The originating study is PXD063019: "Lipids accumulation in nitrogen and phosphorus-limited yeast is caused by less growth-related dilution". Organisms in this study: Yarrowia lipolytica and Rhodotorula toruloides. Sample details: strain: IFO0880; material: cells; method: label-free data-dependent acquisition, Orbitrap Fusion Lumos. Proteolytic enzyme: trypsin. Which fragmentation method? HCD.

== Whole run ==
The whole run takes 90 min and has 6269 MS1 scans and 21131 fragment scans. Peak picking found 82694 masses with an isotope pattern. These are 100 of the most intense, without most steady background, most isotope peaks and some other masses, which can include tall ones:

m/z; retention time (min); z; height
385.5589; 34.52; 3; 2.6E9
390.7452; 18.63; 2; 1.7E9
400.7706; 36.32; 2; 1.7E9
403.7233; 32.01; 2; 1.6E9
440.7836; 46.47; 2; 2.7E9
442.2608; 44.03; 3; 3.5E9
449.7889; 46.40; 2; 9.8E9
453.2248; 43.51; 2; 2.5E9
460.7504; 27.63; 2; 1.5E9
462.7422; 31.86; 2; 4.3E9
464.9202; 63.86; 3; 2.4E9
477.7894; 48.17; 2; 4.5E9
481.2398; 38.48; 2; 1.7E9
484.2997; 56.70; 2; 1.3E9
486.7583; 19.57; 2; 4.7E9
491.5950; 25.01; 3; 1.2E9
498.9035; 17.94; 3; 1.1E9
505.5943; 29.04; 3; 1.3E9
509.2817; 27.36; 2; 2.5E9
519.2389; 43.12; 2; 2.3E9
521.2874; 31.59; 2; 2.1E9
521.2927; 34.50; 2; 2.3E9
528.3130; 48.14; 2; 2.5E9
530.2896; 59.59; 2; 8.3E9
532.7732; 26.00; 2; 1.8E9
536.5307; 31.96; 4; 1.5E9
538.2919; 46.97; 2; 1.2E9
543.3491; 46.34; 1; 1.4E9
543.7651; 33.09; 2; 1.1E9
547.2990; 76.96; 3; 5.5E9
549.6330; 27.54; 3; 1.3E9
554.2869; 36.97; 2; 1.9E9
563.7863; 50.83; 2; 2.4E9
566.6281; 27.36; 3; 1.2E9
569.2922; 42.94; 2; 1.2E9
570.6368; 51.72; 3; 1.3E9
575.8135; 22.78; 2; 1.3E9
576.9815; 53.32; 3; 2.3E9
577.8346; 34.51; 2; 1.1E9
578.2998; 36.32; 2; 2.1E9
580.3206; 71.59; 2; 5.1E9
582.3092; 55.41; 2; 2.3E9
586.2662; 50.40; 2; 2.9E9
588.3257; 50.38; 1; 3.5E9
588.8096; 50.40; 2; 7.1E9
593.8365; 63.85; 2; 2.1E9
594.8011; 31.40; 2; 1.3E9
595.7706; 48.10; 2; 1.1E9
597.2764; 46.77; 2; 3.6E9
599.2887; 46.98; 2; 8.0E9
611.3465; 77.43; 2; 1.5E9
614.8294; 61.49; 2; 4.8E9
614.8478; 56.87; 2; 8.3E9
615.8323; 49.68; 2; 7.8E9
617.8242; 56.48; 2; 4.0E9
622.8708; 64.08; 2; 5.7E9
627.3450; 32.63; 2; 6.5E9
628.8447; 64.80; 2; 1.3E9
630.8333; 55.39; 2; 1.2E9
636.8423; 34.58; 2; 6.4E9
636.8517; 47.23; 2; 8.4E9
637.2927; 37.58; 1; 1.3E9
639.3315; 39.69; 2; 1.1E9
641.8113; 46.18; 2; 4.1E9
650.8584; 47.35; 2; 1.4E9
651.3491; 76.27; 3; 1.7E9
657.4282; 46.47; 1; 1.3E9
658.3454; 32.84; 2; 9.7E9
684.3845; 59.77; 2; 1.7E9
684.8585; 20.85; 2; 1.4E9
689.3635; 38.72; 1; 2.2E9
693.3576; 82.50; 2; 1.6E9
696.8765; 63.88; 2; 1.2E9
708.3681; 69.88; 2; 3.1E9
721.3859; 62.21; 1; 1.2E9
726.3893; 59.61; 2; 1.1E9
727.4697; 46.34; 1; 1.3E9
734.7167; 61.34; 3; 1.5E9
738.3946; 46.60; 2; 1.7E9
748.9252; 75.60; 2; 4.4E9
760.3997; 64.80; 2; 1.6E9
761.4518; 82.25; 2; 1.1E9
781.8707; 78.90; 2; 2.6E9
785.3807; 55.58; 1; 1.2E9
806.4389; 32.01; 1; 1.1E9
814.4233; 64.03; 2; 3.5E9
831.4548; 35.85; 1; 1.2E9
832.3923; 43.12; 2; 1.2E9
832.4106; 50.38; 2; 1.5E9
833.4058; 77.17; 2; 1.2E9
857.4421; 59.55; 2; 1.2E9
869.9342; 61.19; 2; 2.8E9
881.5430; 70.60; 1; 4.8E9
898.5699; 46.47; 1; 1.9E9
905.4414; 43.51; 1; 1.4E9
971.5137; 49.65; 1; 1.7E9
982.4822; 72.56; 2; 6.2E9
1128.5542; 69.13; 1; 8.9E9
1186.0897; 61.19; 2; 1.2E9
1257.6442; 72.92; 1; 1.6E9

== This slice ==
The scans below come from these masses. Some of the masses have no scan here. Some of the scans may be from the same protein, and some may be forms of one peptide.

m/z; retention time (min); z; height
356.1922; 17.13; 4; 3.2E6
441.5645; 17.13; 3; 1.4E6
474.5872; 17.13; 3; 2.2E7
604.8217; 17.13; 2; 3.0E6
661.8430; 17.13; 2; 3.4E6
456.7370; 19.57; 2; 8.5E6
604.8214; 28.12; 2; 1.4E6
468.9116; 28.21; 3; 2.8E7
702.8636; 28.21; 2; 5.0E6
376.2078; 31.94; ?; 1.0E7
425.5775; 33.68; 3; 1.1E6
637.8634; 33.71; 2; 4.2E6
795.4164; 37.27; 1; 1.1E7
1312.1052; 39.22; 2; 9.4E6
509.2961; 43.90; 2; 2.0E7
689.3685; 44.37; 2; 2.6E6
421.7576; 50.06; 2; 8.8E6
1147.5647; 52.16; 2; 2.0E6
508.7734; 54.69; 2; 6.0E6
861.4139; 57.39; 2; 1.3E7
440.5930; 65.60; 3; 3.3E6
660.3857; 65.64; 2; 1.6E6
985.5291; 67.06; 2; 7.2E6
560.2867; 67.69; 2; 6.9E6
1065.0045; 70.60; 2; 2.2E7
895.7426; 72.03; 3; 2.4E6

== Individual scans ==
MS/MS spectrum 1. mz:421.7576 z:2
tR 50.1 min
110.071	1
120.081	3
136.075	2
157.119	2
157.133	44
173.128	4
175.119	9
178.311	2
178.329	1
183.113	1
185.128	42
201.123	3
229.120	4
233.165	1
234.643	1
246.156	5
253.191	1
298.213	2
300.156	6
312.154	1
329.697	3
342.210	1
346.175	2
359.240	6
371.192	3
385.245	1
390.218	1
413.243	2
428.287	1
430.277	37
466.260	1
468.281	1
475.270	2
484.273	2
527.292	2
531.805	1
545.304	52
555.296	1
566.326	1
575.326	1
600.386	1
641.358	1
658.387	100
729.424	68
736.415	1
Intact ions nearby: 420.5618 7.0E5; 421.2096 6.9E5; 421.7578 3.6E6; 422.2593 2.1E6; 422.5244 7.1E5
Fragment annotation:
  175.119 y1
  246.156 y2
  359.240 y3
  430.277 y4
  545.304 y5
  658.387 y6
  329.697 y6++
  729.424 y7
  185.128 b2
  298.213 b3
  413.243 b4
  484.273 b5
  342.210 y3-NH3
  527.292 y5-H2O
  641.358 y6-NH3
  157.133 a2
  385.245 a4
  201.123 int(LD-CO)
  229.120 int(LD)
  300.156 int(ALD)
  371.192 int(ALDA)
Top hit: IALDAIAR
Match probability: 0.99
Protein: SUN domain-containing protein (FGENESH: predicted gene_1.448, A0A0K3C7D1)

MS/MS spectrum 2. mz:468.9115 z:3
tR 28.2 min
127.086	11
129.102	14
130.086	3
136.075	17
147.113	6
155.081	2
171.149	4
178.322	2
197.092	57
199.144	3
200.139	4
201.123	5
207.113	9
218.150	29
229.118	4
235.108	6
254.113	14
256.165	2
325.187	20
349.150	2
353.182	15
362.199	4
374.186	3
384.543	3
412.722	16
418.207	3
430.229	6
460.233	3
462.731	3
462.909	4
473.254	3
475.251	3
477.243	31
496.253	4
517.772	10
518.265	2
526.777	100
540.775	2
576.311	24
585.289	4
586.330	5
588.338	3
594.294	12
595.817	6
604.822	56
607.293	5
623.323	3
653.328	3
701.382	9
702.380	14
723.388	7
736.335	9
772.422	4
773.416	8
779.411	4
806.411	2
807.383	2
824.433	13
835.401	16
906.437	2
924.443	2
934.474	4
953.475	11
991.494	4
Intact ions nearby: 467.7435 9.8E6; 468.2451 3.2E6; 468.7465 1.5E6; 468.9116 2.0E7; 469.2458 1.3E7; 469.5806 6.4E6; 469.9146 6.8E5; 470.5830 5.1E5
Fragment annotation:
  147.113 y1
  218.150 y2
  430.229 y4
  586.330 y5
  723.388 y6
  362.199 y6++
  824.433 y7
  412.722 y7++
  953.475 y8
  477.243 y8++
  526.777 y9++
  576.311 y10++
  384.543 y10+++
  604.822 y11++
  653.328 y12++
  197.092 b2
  254.113 b3
  353.182 b4
  594.294 b11++
  129.102 y1-H2O
  130.086 y1-NH3
  200.139 y2-H2O
  201.123 y2-NH3
  517.772 y9-H2O++
  518.265 y9-NH3++
  595.817 y11-H2O++
  585.289 b11-H2O++
  325.187 a4
  462.909 parent-H2O+++
  171.149 int(VV-CO)
  199.144 int(VV)
  229.118 int(VE)
  256.165 int(GVV)
Top hit: VN[Ammonia-loss]GVVETHRPDAK
Match probability: 0.75
Protein: 26S proteasome regulatory subunit N7 (Rt10032_c03g1629, A0A511KBA3), if the peptide is right

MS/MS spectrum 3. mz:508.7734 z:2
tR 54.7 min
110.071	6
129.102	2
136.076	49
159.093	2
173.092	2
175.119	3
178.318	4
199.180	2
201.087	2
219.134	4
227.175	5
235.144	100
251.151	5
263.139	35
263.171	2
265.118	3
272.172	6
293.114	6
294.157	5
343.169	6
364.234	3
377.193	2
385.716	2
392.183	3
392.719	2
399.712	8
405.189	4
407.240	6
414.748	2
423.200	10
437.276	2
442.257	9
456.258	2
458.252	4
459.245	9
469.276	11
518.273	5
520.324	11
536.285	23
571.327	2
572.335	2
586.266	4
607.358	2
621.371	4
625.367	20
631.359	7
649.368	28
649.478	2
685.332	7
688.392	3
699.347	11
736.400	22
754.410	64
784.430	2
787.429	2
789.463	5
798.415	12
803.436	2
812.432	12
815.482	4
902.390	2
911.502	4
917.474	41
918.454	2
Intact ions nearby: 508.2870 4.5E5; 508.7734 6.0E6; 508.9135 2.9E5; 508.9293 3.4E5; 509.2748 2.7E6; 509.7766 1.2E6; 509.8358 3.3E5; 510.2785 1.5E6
Fragment annotation:
  219.134 y2
  469.276 y4
  235.144 y4++
  625.367 y6
  754.410 y7
  917.474 y8
  459.245 y8++
  263.139 b2
  392.183 b3
  685.332 b6
  343.169 b6++
  798.415 b7
  399.712 b7++
  911.502 b8
  456.258 b8++
  607.358 y6-H2O
  736.400 y7-H2O
  199.180 int(LL-CO)
  227.175 int(LL)
  251.151 int(HL)
  265.118 int(YE-CO)
  293.114 int(YE)
  294.157 int(GVH)
  364.234 int(HLL)
  407.240 int(GVHL)
  423.200 int(EGVH)
  110.071 immonium H
  136.076 immonium Y
Top hit: VYEGVHLLS
Match probability: 0.99
Protein: 26S proteasome regulatory subunit N7 (Rt10032_c03g1629, A0A511KBA3)

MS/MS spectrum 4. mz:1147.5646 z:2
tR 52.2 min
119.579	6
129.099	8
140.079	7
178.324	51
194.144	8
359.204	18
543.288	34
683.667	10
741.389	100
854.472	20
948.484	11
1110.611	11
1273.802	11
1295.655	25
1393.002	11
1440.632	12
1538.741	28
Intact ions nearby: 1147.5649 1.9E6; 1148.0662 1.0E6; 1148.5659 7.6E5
Fragment annotation:
  359.204 y3
  543.288 y5
  741.389 y7
  854.472 y8
  1110.611 y10
  1295.655 y12
  1538.741 y14
  1440.632 b13
Top hit: LAVEEDVNEGQQQLPTPSPSR
Match probability: 0.90
Protein: BY PROTMAP: gi|647397902|emb|CDR41309.1| RHTO0S06e00562g1_1 [Rhodosporidium toruloides] (FGENESH: predicted gene_2.20, A0A0K3C926)

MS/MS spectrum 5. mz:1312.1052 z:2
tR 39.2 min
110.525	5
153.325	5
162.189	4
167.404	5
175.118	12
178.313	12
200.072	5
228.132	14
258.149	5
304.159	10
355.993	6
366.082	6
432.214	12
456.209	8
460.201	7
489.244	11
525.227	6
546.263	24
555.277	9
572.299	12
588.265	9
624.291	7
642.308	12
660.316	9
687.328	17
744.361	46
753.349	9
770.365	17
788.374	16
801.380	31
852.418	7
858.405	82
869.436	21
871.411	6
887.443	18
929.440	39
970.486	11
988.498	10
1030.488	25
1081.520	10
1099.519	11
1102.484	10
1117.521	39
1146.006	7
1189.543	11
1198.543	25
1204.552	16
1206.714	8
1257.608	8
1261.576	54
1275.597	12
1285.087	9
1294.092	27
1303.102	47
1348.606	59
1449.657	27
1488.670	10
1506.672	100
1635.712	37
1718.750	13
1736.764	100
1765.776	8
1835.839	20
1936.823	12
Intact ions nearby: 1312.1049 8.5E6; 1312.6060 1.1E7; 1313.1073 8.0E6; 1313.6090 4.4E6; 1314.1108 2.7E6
Fragment annotation:
  175.118 y1
  304.159 y2
  432.214 y4
  489.244 y5
  546.263 y6
  744.361 y8
  801.380 y9
  858.405 y10
  929.440 y11
  1030.488 y12
  1204.552 y14
  1261.576 y15
  1348.606 y16
  1449.657 y17
  1635.712 y19
  1736.764 y20
  1835.839 y21
  1198.543 y27++
  228.132 b2
  572.299 b6
  687.328 b7
  788.374 b8
  887.443 b9
  988.498 b10
  1117.521 b11
  1275.597 b13
  1506.672 b16
  1765.776 b19
  1718.750 y20-H2O
  1146.006 y26-H2O++
  1189.543 y27-H2O++
  555.277 b6-NH3
  770.365 b8-H2O
  869.436 b9-H2O
  970.486 b10-H2O
  1099.519 b11-H2O
  1257.608 b13-H2O
  1488.670 b16-H2O
  1303.102 parent-H2O++
Top hit: VQSSGLDTVTEGTSGSSTAGGPTGGGAER
Match probability: 0.99
Protein: Proteophosphoglycan ppg4 (FGENESH: predicted gene_3.141, A0A0K3C804)

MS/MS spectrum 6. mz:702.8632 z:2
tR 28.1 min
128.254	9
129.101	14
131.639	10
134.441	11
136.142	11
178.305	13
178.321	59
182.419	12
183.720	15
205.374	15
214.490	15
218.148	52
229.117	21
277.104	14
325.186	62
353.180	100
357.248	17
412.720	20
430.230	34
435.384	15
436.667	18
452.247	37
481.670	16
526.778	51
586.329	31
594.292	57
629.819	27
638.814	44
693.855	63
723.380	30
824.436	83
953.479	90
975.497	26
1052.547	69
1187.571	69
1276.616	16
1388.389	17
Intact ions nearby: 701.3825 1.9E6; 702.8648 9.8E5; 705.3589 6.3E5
Fragment annotation:
  218.148 y2
  430.230 y4
  586.329 y5
  723.380 y6
  824.436 y7
  412.720 y7++
  953.479 y8
  1052.547 y9
  526.778 y9++
  353.180 b4
  452.247 b5
  975.497 b9
  1187.571 b11
  594.292 b11++
  629.819 b12++
  129.101 y1-H2O
  325.186 a4
  693.855 parent-H2O++
  229.117 int(VE)
Top hit: VN[Ammonia-loss]GVVETHRPDAK
Match probability: 0.70
Protein: 26S proteasome regulatory subunit N7 (Rt10032_c03g1629, A0A511KBA3), if the peptide is right

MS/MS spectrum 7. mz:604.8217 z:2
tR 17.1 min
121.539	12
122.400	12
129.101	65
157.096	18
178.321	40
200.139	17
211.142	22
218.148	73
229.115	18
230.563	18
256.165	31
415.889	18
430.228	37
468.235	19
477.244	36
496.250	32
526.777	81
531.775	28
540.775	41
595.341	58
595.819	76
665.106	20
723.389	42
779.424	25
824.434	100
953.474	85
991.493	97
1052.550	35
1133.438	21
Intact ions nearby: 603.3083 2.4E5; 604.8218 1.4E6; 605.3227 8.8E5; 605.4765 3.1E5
Fragment annotation:
  218.148 y2
  430.228 y4
  723.389 y6
  824.434 y7
  953.474 y8
  477.244 y8++
  1052.550 y9
  526.777 y9++
  157.096 b2
  256.165 b3
  779.424 b7
  991.493 b9
  496.250 b9++
  531.775 b10++
  200.139 y2-H2O
  468.235 y8-H2O++
  129.101 a2
  595.819 parent-H2O++
Top hit: GVVETHRPDAK
Match probability: 0.99
Protein: 26S proteasome regulatory subunit N7 (Rt10032_c03g1629, A0A511KBA3)

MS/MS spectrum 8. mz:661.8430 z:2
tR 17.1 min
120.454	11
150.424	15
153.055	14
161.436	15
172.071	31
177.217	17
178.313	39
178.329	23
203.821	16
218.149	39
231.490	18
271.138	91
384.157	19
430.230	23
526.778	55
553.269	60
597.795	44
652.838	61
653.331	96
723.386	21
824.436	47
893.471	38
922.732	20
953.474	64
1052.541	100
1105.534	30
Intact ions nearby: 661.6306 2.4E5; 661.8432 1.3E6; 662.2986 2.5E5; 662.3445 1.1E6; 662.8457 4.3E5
Relative to scan 7, this peptide measures about 114.04 Da heavier. The two peak together, so the shorter may have broken off the longer in the ion source. Shared peaks include that scan's y2, y4, y6, y7, y8, y9 and y9++. Moved by the same mass, divided by the ion's charge: scan 7's b2 to 271.138 (b3 here), b9 to 1105.534 (b10 here), b9++ to 553.269 (b10++ here).
Fragment annotation:
  218.149 y2
  430.230 y4
  723.386 y6
  824.436 y7
  953.474 y8
  1052.541 y9
  526.778 y9++
  172.071 b2
  271.138 b3
  1105.534 b10
  553.269 b10++
  652.838 parent-H2O++
  653.331 parent-NH3++
Top hit: NGVVETHRPDAK
Match probability: 0.99
Protein: 26S proteasome regulatory subunit N7 (Rt10032_c03g1629, A0A511KBA3)

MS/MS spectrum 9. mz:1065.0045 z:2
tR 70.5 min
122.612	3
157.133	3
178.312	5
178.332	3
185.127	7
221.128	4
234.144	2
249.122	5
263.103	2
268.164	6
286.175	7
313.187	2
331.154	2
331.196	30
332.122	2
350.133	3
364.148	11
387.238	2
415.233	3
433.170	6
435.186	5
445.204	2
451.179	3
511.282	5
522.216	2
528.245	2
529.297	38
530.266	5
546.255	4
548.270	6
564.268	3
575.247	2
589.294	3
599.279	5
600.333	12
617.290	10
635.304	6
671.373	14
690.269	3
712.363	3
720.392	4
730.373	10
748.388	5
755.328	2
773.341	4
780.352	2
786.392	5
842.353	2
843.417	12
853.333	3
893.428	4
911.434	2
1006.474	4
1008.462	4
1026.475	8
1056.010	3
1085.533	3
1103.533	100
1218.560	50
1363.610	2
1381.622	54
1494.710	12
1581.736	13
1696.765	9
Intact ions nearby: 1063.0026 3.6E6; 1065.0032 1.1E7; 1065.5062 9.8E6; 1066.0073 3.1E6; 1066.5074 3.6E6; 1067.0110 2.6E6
Fragment annotation:
  234.144 y2
  331.196 y3
  529.297 y5
  600.333 y6
  671.373 y7
  786.392 y8
  843.417 y9
  1006.474 y10
  1103.533 y11
  1218.560 y12
  1381.622 y13
  1494.710 y14
  1581.736 y15
  1696.765 y16
  1008.462 y19++
  185.127 b2
  286.175 b3
  548.270 b5
  635.304 b6
  748.388 b7
  1026.475 b9
  313.187 y3-H2O
  511.282 y5-H2O
  1363.610 y13-H2O
  268.164 b3-H2O
  415.233 b4-H2O
  617.290 b6-H2O
  730.373 b7-H2O
  157.133 a2
  720.392 a7
  221.128 int(TF-CO)
  249.122 int(TF)
  263.103 int(FD)
  332.122 int(FDS-H2O)
  350.133 int(FDS)
  364.148 int(TFD)
  433.170 int(DPYG)
  435.186 int(ATFD)
  451.179 int(TFDS)
  575.247 int(PYGDAA)
Top hit: LATFDSLYDPYGDAAPTPSK
Match probability: 0.99
Protein: Putative microtubule-associated protein (FGENESH: predicted gene_7.207, A0A0K3CL86)

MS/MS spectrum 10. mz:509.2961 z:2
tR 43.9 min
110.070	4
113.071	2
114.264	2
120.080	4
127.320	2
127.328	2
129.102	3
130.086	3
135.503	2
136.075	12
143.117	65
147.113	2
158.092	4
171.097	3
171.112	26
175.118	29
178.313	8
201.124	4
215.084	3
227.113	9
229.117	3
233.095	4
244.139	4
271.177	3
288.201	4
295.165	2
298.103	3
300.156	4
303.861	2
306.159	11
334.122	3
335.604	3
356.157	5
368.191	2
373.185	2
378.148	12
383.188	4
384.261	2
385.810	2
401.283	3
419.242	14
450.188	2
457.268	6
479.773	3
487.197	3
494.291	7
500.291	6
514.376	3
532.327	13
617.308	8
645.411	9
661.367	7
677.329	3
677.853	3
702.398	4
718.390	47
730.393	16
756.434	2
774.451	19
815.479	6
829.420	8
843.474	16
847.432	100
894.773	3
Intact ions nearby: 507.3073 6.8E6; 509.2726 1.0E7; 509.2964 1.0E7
Fragment annotation:
  175.118 y1
  288.201 y2
  401.283 y3
  514.376 y4
  645.411 y5
  774.451 y6
  244.139 b2
  373.185 b3
  617.308 b5
  730.393 b6
  843.474 b7
  158.092 y1-NH3
  271.177 y2-NH3
  384.261 y3-NH3
  756.434 y6-H2O
  457.268 y7-NH3++
  227.113 b2-NH3
  356.157 b3-NH3
  487.197 b4-NH3
  300.156 b5-H2O++
  702.398 a6
  815.479 a7
  500.291 parent-H2O++
Top hit: SREMLLLR
Match probability: 0.95
Protein: Proteophosphoglycan ppg4 (FGENESH: predicted gene_14.54, A0A0K3CNS1)

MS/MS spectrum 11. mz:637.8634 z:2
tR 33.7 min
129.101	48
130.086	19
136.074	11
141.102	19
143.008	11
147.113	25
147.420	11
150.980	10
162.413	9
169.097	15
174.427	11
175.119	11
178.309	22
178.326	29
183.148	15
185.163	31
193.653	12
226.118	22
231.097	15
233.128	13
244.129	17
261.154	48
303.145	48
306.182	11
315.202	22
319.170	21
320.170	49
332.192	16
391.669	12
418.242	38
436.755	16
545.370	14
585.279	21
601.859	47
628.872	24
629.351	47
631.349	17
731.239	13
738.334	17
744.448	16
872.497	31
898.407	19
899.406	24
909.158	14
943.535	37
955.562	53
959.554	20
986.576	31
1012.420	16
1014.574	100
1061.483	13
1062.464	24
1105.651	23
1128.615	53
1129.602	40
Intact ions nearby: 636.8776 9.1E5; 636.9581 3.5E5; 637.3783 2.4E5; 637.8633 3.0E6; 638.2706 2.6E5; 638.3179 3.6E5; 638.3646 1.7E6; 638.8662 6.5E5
Fragment annotation:
  147.113 y1
  261.154 y2
  332.192 y3
  955.562 y9
  320.170 b2
  631.349 b5
  744.448 b6
  872.497 b7
  436.755 b7++
  943.535 b8
  1014.574 b9
  1128.615 b10
  129.101 y1-H2O
  130.086 y1-NH3
  244.129 y2-NH3
  303.145 b2-NH3
  986.576 a9
  628.872 parent-H2O++
  629.351 parent-NH3++
  136.074 immonium Y
Top hit: YRPLTLQAANK
Match probability: 0.99
Protein: RHTO0S06e11804g1_1 (RHTO0S_06e11804g, A0A061AXH4)

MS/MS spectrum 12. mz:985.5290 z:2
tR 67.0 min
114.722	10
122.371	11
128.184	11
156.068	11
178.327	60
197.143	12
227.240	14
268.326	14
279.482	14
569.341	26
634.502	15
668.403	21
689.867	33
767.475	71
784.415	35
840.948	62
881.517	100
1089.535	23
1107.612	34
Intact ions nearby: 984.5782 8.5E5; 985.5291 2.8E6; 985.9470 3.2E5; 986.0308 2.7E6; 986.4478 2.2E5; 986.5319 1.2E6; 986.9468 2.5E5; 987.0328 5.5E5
Fragment annotation:
  1089.535 y11
  569.341 b5
  668.403 b6
  767.475 b7
  881.517 b8
  1107.612 b10
  784.415 b15++
  840.948 b16++
  689.867 b13-H2O++
Top hit: VREALVVNPESTTGNILAS
Match probability: 0.90
Protein: Uncharacterized protein (FGENESH: predicted gene_3.584, A0A0K3CCI6)

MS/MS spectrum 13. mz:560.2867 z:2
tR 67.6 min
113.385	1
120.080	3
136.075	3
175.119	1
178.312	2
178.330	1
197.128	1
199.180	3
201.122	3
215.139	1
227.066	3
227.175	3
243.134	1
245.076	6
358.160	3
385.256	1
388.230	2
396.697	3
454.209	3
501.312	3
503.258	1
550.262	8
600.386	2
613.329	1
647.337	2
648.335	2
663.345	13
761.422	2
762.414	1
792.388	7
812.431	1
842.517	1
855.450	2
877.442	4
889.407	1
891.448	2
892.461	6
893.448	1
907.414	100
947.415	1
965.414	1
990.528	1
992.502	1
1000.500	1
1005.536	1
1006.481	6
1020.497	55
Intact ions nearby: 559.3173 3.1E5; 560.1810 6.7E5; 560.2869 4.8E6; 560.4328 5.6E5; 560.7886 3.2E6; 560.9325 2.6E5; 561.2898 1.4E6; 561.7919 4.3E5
Fragment annotation: none made
Top hit: none found

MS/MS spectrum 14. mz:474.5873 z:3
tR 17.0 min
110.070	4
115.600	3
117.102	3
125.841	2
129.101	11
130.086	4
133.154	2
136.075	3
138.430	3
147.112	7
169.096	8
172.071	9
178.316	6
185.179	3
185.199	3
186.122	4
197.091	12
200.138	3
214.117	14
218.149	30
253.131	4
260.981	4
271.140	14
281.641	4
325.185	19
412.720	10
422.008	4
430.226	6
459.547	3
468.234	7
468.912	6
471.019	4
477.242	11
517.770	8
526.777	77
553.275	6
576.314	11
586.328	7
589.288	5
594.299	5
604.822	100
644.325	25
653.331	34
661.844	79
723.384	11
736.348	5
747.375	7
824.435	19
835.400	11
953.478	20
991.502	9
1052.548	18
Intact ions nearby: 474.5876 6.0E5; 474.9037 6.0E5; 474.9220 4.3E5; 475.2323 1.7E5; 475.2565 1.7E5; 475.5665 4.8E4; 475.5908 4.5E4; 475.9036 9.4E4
Against scan 8, this peptide measures about 99.07 Da heavier. The two peak together, so the shorter may have broken off the longer in the ion source. Shared peaks include that scan's y2, y4, y6, y7, y8, y9 and y9++. Moved by the same mass: that scan's b2 to 271.140 (b3 here).
Fragment annotation:
  147.112 y1
  218.149 y2
  430.226 y4
  586.328 y5
  723.384 y6
  824.435 y7
  412.720 y7++
  953.478 y8
  477.242 y8++
  1052.548 y9
  526.777 y9++
  576.314 y10++
  604.822 y11++
  661.844 y12++
  214.117 b2
  271.140 b3
  129.101 y1-H2O
  130.086 y1-NH3
  200.138 y2-H2O
  468.234 y8-H2O++
  517.770 y9-H2O++
  653.331 y12-NH3++
  197.091 b2-NH3
  253.131 b3-H2O
  594.299 b11-NH3++
  186.122 a2
  468.912 parent-NH3+++
  172.071 int(NG)
  110.070 immonium H
Top hit: VNGVVETHRPDAK
Match probability: 0.99
Protein: 26S proteasome regulatory subunit N7 (Rt10032_c03g1629, A0A511KBA3)

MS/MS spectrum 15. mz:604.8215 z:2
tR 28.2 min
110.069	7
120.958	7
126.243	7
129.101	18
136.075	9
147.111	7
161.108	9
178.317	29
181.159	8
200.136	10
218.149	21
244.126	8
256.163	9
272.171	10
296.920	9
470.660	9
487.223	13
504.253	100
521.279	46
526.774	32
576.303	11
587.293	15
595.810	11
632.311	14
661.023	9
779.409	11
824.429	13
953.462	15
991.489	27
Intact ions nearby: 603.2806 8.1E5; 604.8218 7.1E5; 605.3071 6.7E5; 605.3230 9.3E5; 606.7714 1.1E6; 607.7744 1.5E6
The same precursor as scan 7, but 11 min later. Recurring here: scan 7's b3, b7, b9, y2, y7, y8 and y9++.
Fragment annotation:
  147.111 y1
  218.149 y2
  824.429 y7
  953.462 y8
  526.774 y9++
  576.303 y10++
  256.163 b3
  779.409 b7
  991.489 b9
  200.136 y2-H2O
  129.101 a2
  595.810 parent-H2O++
  110.069 immonium H
Top hit: GVVETHRPDAK
Match probability: 0.99
Protein: 26S proteasome regulatory subunit N7 (Rt10032_c03g1629, A0A511KBA3)

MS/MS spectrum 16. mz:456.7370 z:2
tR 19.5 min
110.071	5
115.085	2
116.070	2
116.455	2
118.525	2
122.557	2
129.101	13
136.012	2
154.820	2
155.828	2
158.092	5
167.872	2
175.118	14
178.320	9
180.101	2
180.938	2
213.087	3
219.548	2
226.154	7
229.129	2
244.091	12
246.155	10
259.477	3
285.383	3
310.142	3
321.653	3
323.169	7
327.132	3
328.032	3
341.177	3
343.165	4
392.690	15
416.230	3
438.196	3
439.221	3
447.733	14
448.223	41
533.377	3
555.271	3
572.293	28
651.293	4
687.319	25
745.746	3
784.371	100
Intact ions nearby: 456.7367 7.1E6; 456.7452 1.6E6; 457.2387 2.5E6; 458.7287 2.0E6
Fragment annotation:
  175.118 y1
  572.293 y4
  687.319 y5
  784.371 y6
  392.690 y6++
  226.154 b2
  341.177 b3
  158.092 y1-NH3
  555.271 y4-NH3
  323.169 b3-H2O
  438.196 b4-NH3
  447.733 parent-H2O++
  448.223 parent-NH3++
  213.087 int(PD)
  327.132 int(PDN)
Top hit: KPDNPWR
Match probability: 0.95
Protein: BY PROTMAP: gi|342321575|gb|EGU13508.1| Thioredoxin-like protein 5 [Rhodotorula glutinis ATCC 204091] (FGENESH: predicted gene_8.179, A0A0K3CHP2)

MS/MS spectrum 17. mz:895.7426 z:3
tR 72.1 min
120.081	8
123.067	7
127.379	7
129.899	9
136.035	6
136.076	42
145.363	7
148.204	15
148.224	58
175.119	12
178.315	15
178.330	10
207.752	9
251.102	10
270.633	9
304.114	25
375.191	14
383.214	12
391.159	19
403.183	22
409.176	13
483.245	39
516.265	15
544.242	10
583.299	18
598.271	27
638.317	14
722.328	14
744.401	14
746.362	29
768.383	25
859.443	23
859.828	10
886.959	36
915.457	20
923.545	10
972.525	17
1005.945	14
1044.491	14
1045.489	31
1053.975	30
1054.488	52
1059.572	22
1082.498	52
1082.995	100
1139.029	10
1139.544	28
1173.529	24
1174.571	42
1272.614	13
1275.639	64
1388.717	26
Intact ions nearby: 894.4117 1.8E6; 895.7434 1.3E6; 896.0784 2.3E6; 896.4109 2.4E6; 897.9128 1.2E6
Fragment annotation:
  175.119 y1
  483.245 y5
  598.271 y6
  768.383 y8
  915.457 y9
  1044.491 y10
  1173.529 y11
  1272.614 y12
  1053.975 y20++
  1082.498 y21++
  1139.029 y22++
  409.176 b4
  1045.489 y20-NH3++
  391.159 b4-H2O
  120.081 immonium F
  136.076 immonium Y
  1082.995 y21++ isotope
Top hit: SAYSLGPSSSQSNFVEEFGLDGHGGR
Match probability: 0.90
Protein: Proteophosphoglycan ppg4 (FGENESH: predicted gene_3.141, A0A0K3C804)

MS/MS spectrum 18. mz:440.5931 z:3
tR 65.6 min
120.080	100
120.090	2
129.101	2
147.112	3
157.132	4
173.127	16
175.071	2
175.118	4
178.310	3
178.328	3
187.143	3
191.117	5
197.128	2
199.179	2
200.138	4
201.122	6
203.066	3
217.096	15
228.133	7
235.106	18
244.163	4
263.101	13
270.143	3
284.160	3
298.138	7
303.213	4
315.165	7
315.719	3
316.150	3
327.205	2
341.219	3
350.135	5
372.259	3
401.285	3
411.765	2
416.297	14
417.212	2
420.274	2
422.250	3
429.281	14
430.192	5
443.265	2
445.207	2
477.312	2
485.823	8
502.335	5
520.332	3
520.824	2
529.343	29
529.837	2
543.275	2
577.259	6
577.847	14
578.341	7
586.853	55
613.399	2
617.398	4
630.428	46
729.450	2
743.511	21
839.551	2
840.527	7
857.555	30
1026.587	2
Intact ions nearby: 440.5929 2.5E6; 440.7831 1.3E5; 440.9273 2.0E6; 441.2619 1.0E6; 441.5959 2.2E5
Fragment annotation:
  147.112 y1
  303.213 y2
  416.297 y3
  630.428 y5
  315.719 y5++
  743.511 y6
  372.259 y6++
  857.555 y7
  429.281 y7++
  485.823 y8++
  529.343 y9++
  586.853 y10++
  263.101 b2
  350.135 b3
  577.259 b5
  129.101 y1-H2O
  200.138 y3-NH3++
  613.399 y5-NH3
  839.551 y7-H2O
  840.527 y7-NH3
  420.274 y7-H2O++
  477.312 y8-NH3++
  520.332 y9-H2O++
  520.824 y9-NH3++
  577.847 y10-H2O++
  578.341 y10-NH3++
  445.207 b4-H2O
  235.106 a2
  173.127 int(SL-CO)
  175.071 int(DS-CO)
  201.122 int(SL)
  203.066 int(DS)
  228.133 int(LN)
  298.138 int(DSL-H2O)
  315.165 int(SLN)
  316.150 int(DSL)
  341.219 int(LNL)
  430.192 int(DSLN)
  120.080 immonium F
Top hit: FDSLNLTLLRK
Match probability: 0.99
Protein: Signal recognition particle, SRP9/SRP14 subunit (FGENESH: predicted gene_13.164, A0A0K3CNB8)

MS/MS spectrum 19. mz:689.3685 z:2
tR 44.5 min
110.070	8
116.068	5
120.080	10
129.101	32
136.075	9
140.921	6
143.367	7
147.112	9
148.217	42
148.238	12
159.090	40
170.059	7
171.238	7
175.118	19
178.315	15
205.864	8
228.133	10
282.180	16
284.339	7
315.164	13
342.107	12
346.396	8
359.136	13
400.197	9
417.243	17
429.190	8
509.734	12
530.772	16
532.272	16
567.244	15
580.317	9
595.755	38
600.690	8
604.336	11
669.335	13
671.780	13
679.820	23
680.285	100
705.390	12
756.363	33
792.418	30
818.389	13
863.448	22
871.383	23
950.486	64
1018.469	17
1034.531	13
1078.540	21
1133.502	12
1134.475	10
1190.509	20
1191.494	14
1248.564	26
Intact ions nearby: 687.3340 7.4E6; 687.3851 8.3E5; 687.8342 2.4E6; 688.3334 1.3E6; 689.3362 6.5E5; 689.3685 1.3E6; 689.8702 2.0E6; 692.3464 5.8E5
Fragment annotation:
  175.118 y1
  604.336 y6
  705.390 y7
  792.418 y8
  863.448 y9
  950.486 y10
  1078.540 y11
  530.772 y11-H2O++
  282.180 b3-H2O
  315.164 int(SVQ)
Top hit: LSVQSASTAALSSR
Match probability: 0.99
Protein: Proteophosphoglycan ppg4 (FGENESH: predicted gene_3.141, A0A0K3C804)
Likely also present: WGDFDSHDIER [z=2] - b3 359.136, y3 417.243, y4 532.272, y6 756.363, y7 871.383

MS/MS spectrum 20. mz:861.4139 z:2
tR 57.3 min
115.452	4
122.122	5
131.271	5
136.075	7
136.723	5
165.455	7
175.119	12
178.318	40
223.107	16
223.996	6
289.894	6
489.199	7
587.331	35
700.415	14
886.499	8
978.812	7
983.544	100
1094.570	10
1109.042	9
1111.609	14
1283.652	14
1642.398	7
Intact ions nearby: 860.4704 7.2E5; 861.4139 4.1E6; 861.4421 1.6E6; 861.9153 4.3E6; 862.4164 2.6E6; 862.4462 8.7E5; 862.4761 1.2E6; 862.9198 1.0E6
Fragment annotation:
  175.119 y1
  587.331 y5
  700.415 y6
  886.499 y7
  983.544 y8
  1111.609 y9
  1283.652 y11
  1094.570 y9-NH3
  223.107 a2
  136.075 immonium Y
Top hit: SYSTGDQPWLGNQLR
Match probability: 0.99
Protein: Proteophosphoglycan ppg4 (FGENESH: predicted gene_3.141, A0A0K3C804)

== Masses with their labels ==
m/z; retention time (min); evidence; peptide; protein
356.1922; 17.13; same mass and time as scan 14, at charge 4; VNGVVETHRPDAK; 26S proteasome regulatory subunit N7 (A0A511KBA3)
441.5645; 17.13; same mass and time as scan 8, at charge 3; NGVVETHRPDAK; 26S proteasome regulatory subunit N7 (A0A511KBA3)
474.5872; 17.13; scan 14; VNGVVETHRPDAK; 26S proteasome regulatory subunit N7 (A0A511KBA3)
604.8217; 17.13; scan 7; GVVETHRPDAK; 26S proteasome regulatory subunit N7 (A0A511KBA3)
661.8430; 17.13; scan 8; NGVVETHRPDAK; 26S proteasome regulatory subunit N7 (A0A511KBA3)
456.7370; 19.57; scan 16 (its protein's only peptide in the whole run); KPDNPWR; BY PROTMAP: gi|342321575|gb|EGU13508.1| Thioredoxin-like protein 5 [Rhodotorula glutinis ATCC 204091] (A0A0K3CHP2) (rests on one peptide)
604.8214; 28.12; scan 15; GVVETHRPDAK; 26S proteasome regulatory subunit N7 (A0A511KBA3)
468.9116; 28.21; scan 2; VN[Ammonia-loss]GVVETHRPDAK (uncertain); 26S proteasome regulatory subunit N7 (A0A511KBA3), if the peptide is right
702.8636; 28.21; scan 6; VN[Ammonia-loss]GVVETHRPDAK (uncertain); 26S proteasome regulatory subunit N7 (A0A511KBA3), if the peptide is right
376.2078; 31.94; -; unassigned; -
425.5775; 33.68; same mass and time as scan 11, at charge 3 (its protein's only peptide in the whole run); YRPLTLQAANK; RHTO0S06e11804g1_1 (A0A061AXH4) (rests on one peptide)
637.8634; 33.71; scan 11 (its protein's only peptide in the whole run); YRPLTLQAANK; RHTO0S06e11804g1_1 (A0A061AXH4) (rests on one peptide)
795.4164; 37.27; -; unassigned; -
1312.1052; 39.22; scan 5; VQSSGLDTVTEGTSGSSTAGGPTGGGAER; Proteophosphoglycan ppg4 (A0A0K3C804)
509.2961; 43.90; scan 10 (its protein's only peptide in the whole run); SREMLLLR; Proteophosphoglycan ppg4 (A0A0K3CNS1) (rests on one peptide)
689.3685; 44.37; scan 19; LSVQSASTAALSSR; Proteophosphoglycan ppg4 (A0A0K3C804)
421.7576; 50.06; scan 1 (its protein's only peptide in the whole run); IALDAIAR; SUN domain-containing protein (A0A0K3C7D1) (rests on one peptide)
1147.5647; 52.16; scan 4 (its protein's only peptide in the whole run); LAVEEDVNEGQQQLPTPSPSR; BY PROTMAP: gi|647397902|emb|CDR41309.1| RHTO0S06e00562g1_1 [Rhodosporidium toruloides] (A0A0K3C926) (rests on one peptide)
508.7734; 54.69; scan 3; VYEGVHLLS; 26S proteasome regulatory subunit N7 (A0A511KBA3)
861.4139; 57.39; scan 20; SYSTGDQPWLGNQLR; Proteophosphoglycan ppg4 (A0A0K3C804)
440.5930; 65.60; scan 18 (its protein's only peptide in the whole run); FDSLNLTLLRK; Signal recognition particle, SRP9/SRP14 subunit (A0A0K3CNB8) (rests on one peptide)
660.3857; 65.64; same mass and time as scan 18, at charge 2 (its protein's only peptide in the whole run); FDSLNLTLLRK; Signal recognition particle, SRP9/SRP14 subunit (A0A0K3CNB8) (rests on one peptide)
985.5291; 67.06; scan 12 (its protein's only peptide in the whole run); VREALVVNPESTTGNILAS; Uncharacterized protein (A0A0K3CCI6) (rests on one peptide)
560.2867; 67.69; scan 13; unassigned; -
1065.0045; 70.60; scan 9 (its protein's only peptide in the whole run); LATFDSLYDPYGDAAPTPSK; Putative microtubule-associated protein (A0A0K3CL86) (rests on one peptide)
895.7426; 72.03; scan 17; SAYSLGPSSSQSNFVEEFGLDGHGGR; Proteophosphoglycan ppg4 (A0A0K3C804)

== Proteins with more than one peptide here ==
- Scans 3, 7, 8, 14 and 15: 4 peptides of 26S proteasome regulatory subunit N7 (Rt10032_c03g1629, A0A511KBA3). These scans cover residues 187-195 and 356-368 of its 394 residues. Scans 2 and 6 may belong here too.
- Scans 5, 17, 19 and 20: 4 peptides of Proteophosphoglycan ppg4 (FGENESH: predicted gene_3.141, A0A0K3C804). These scans cover residues 136-164, 656-669, 743-757 and 1148-1173 of its 1248 residues.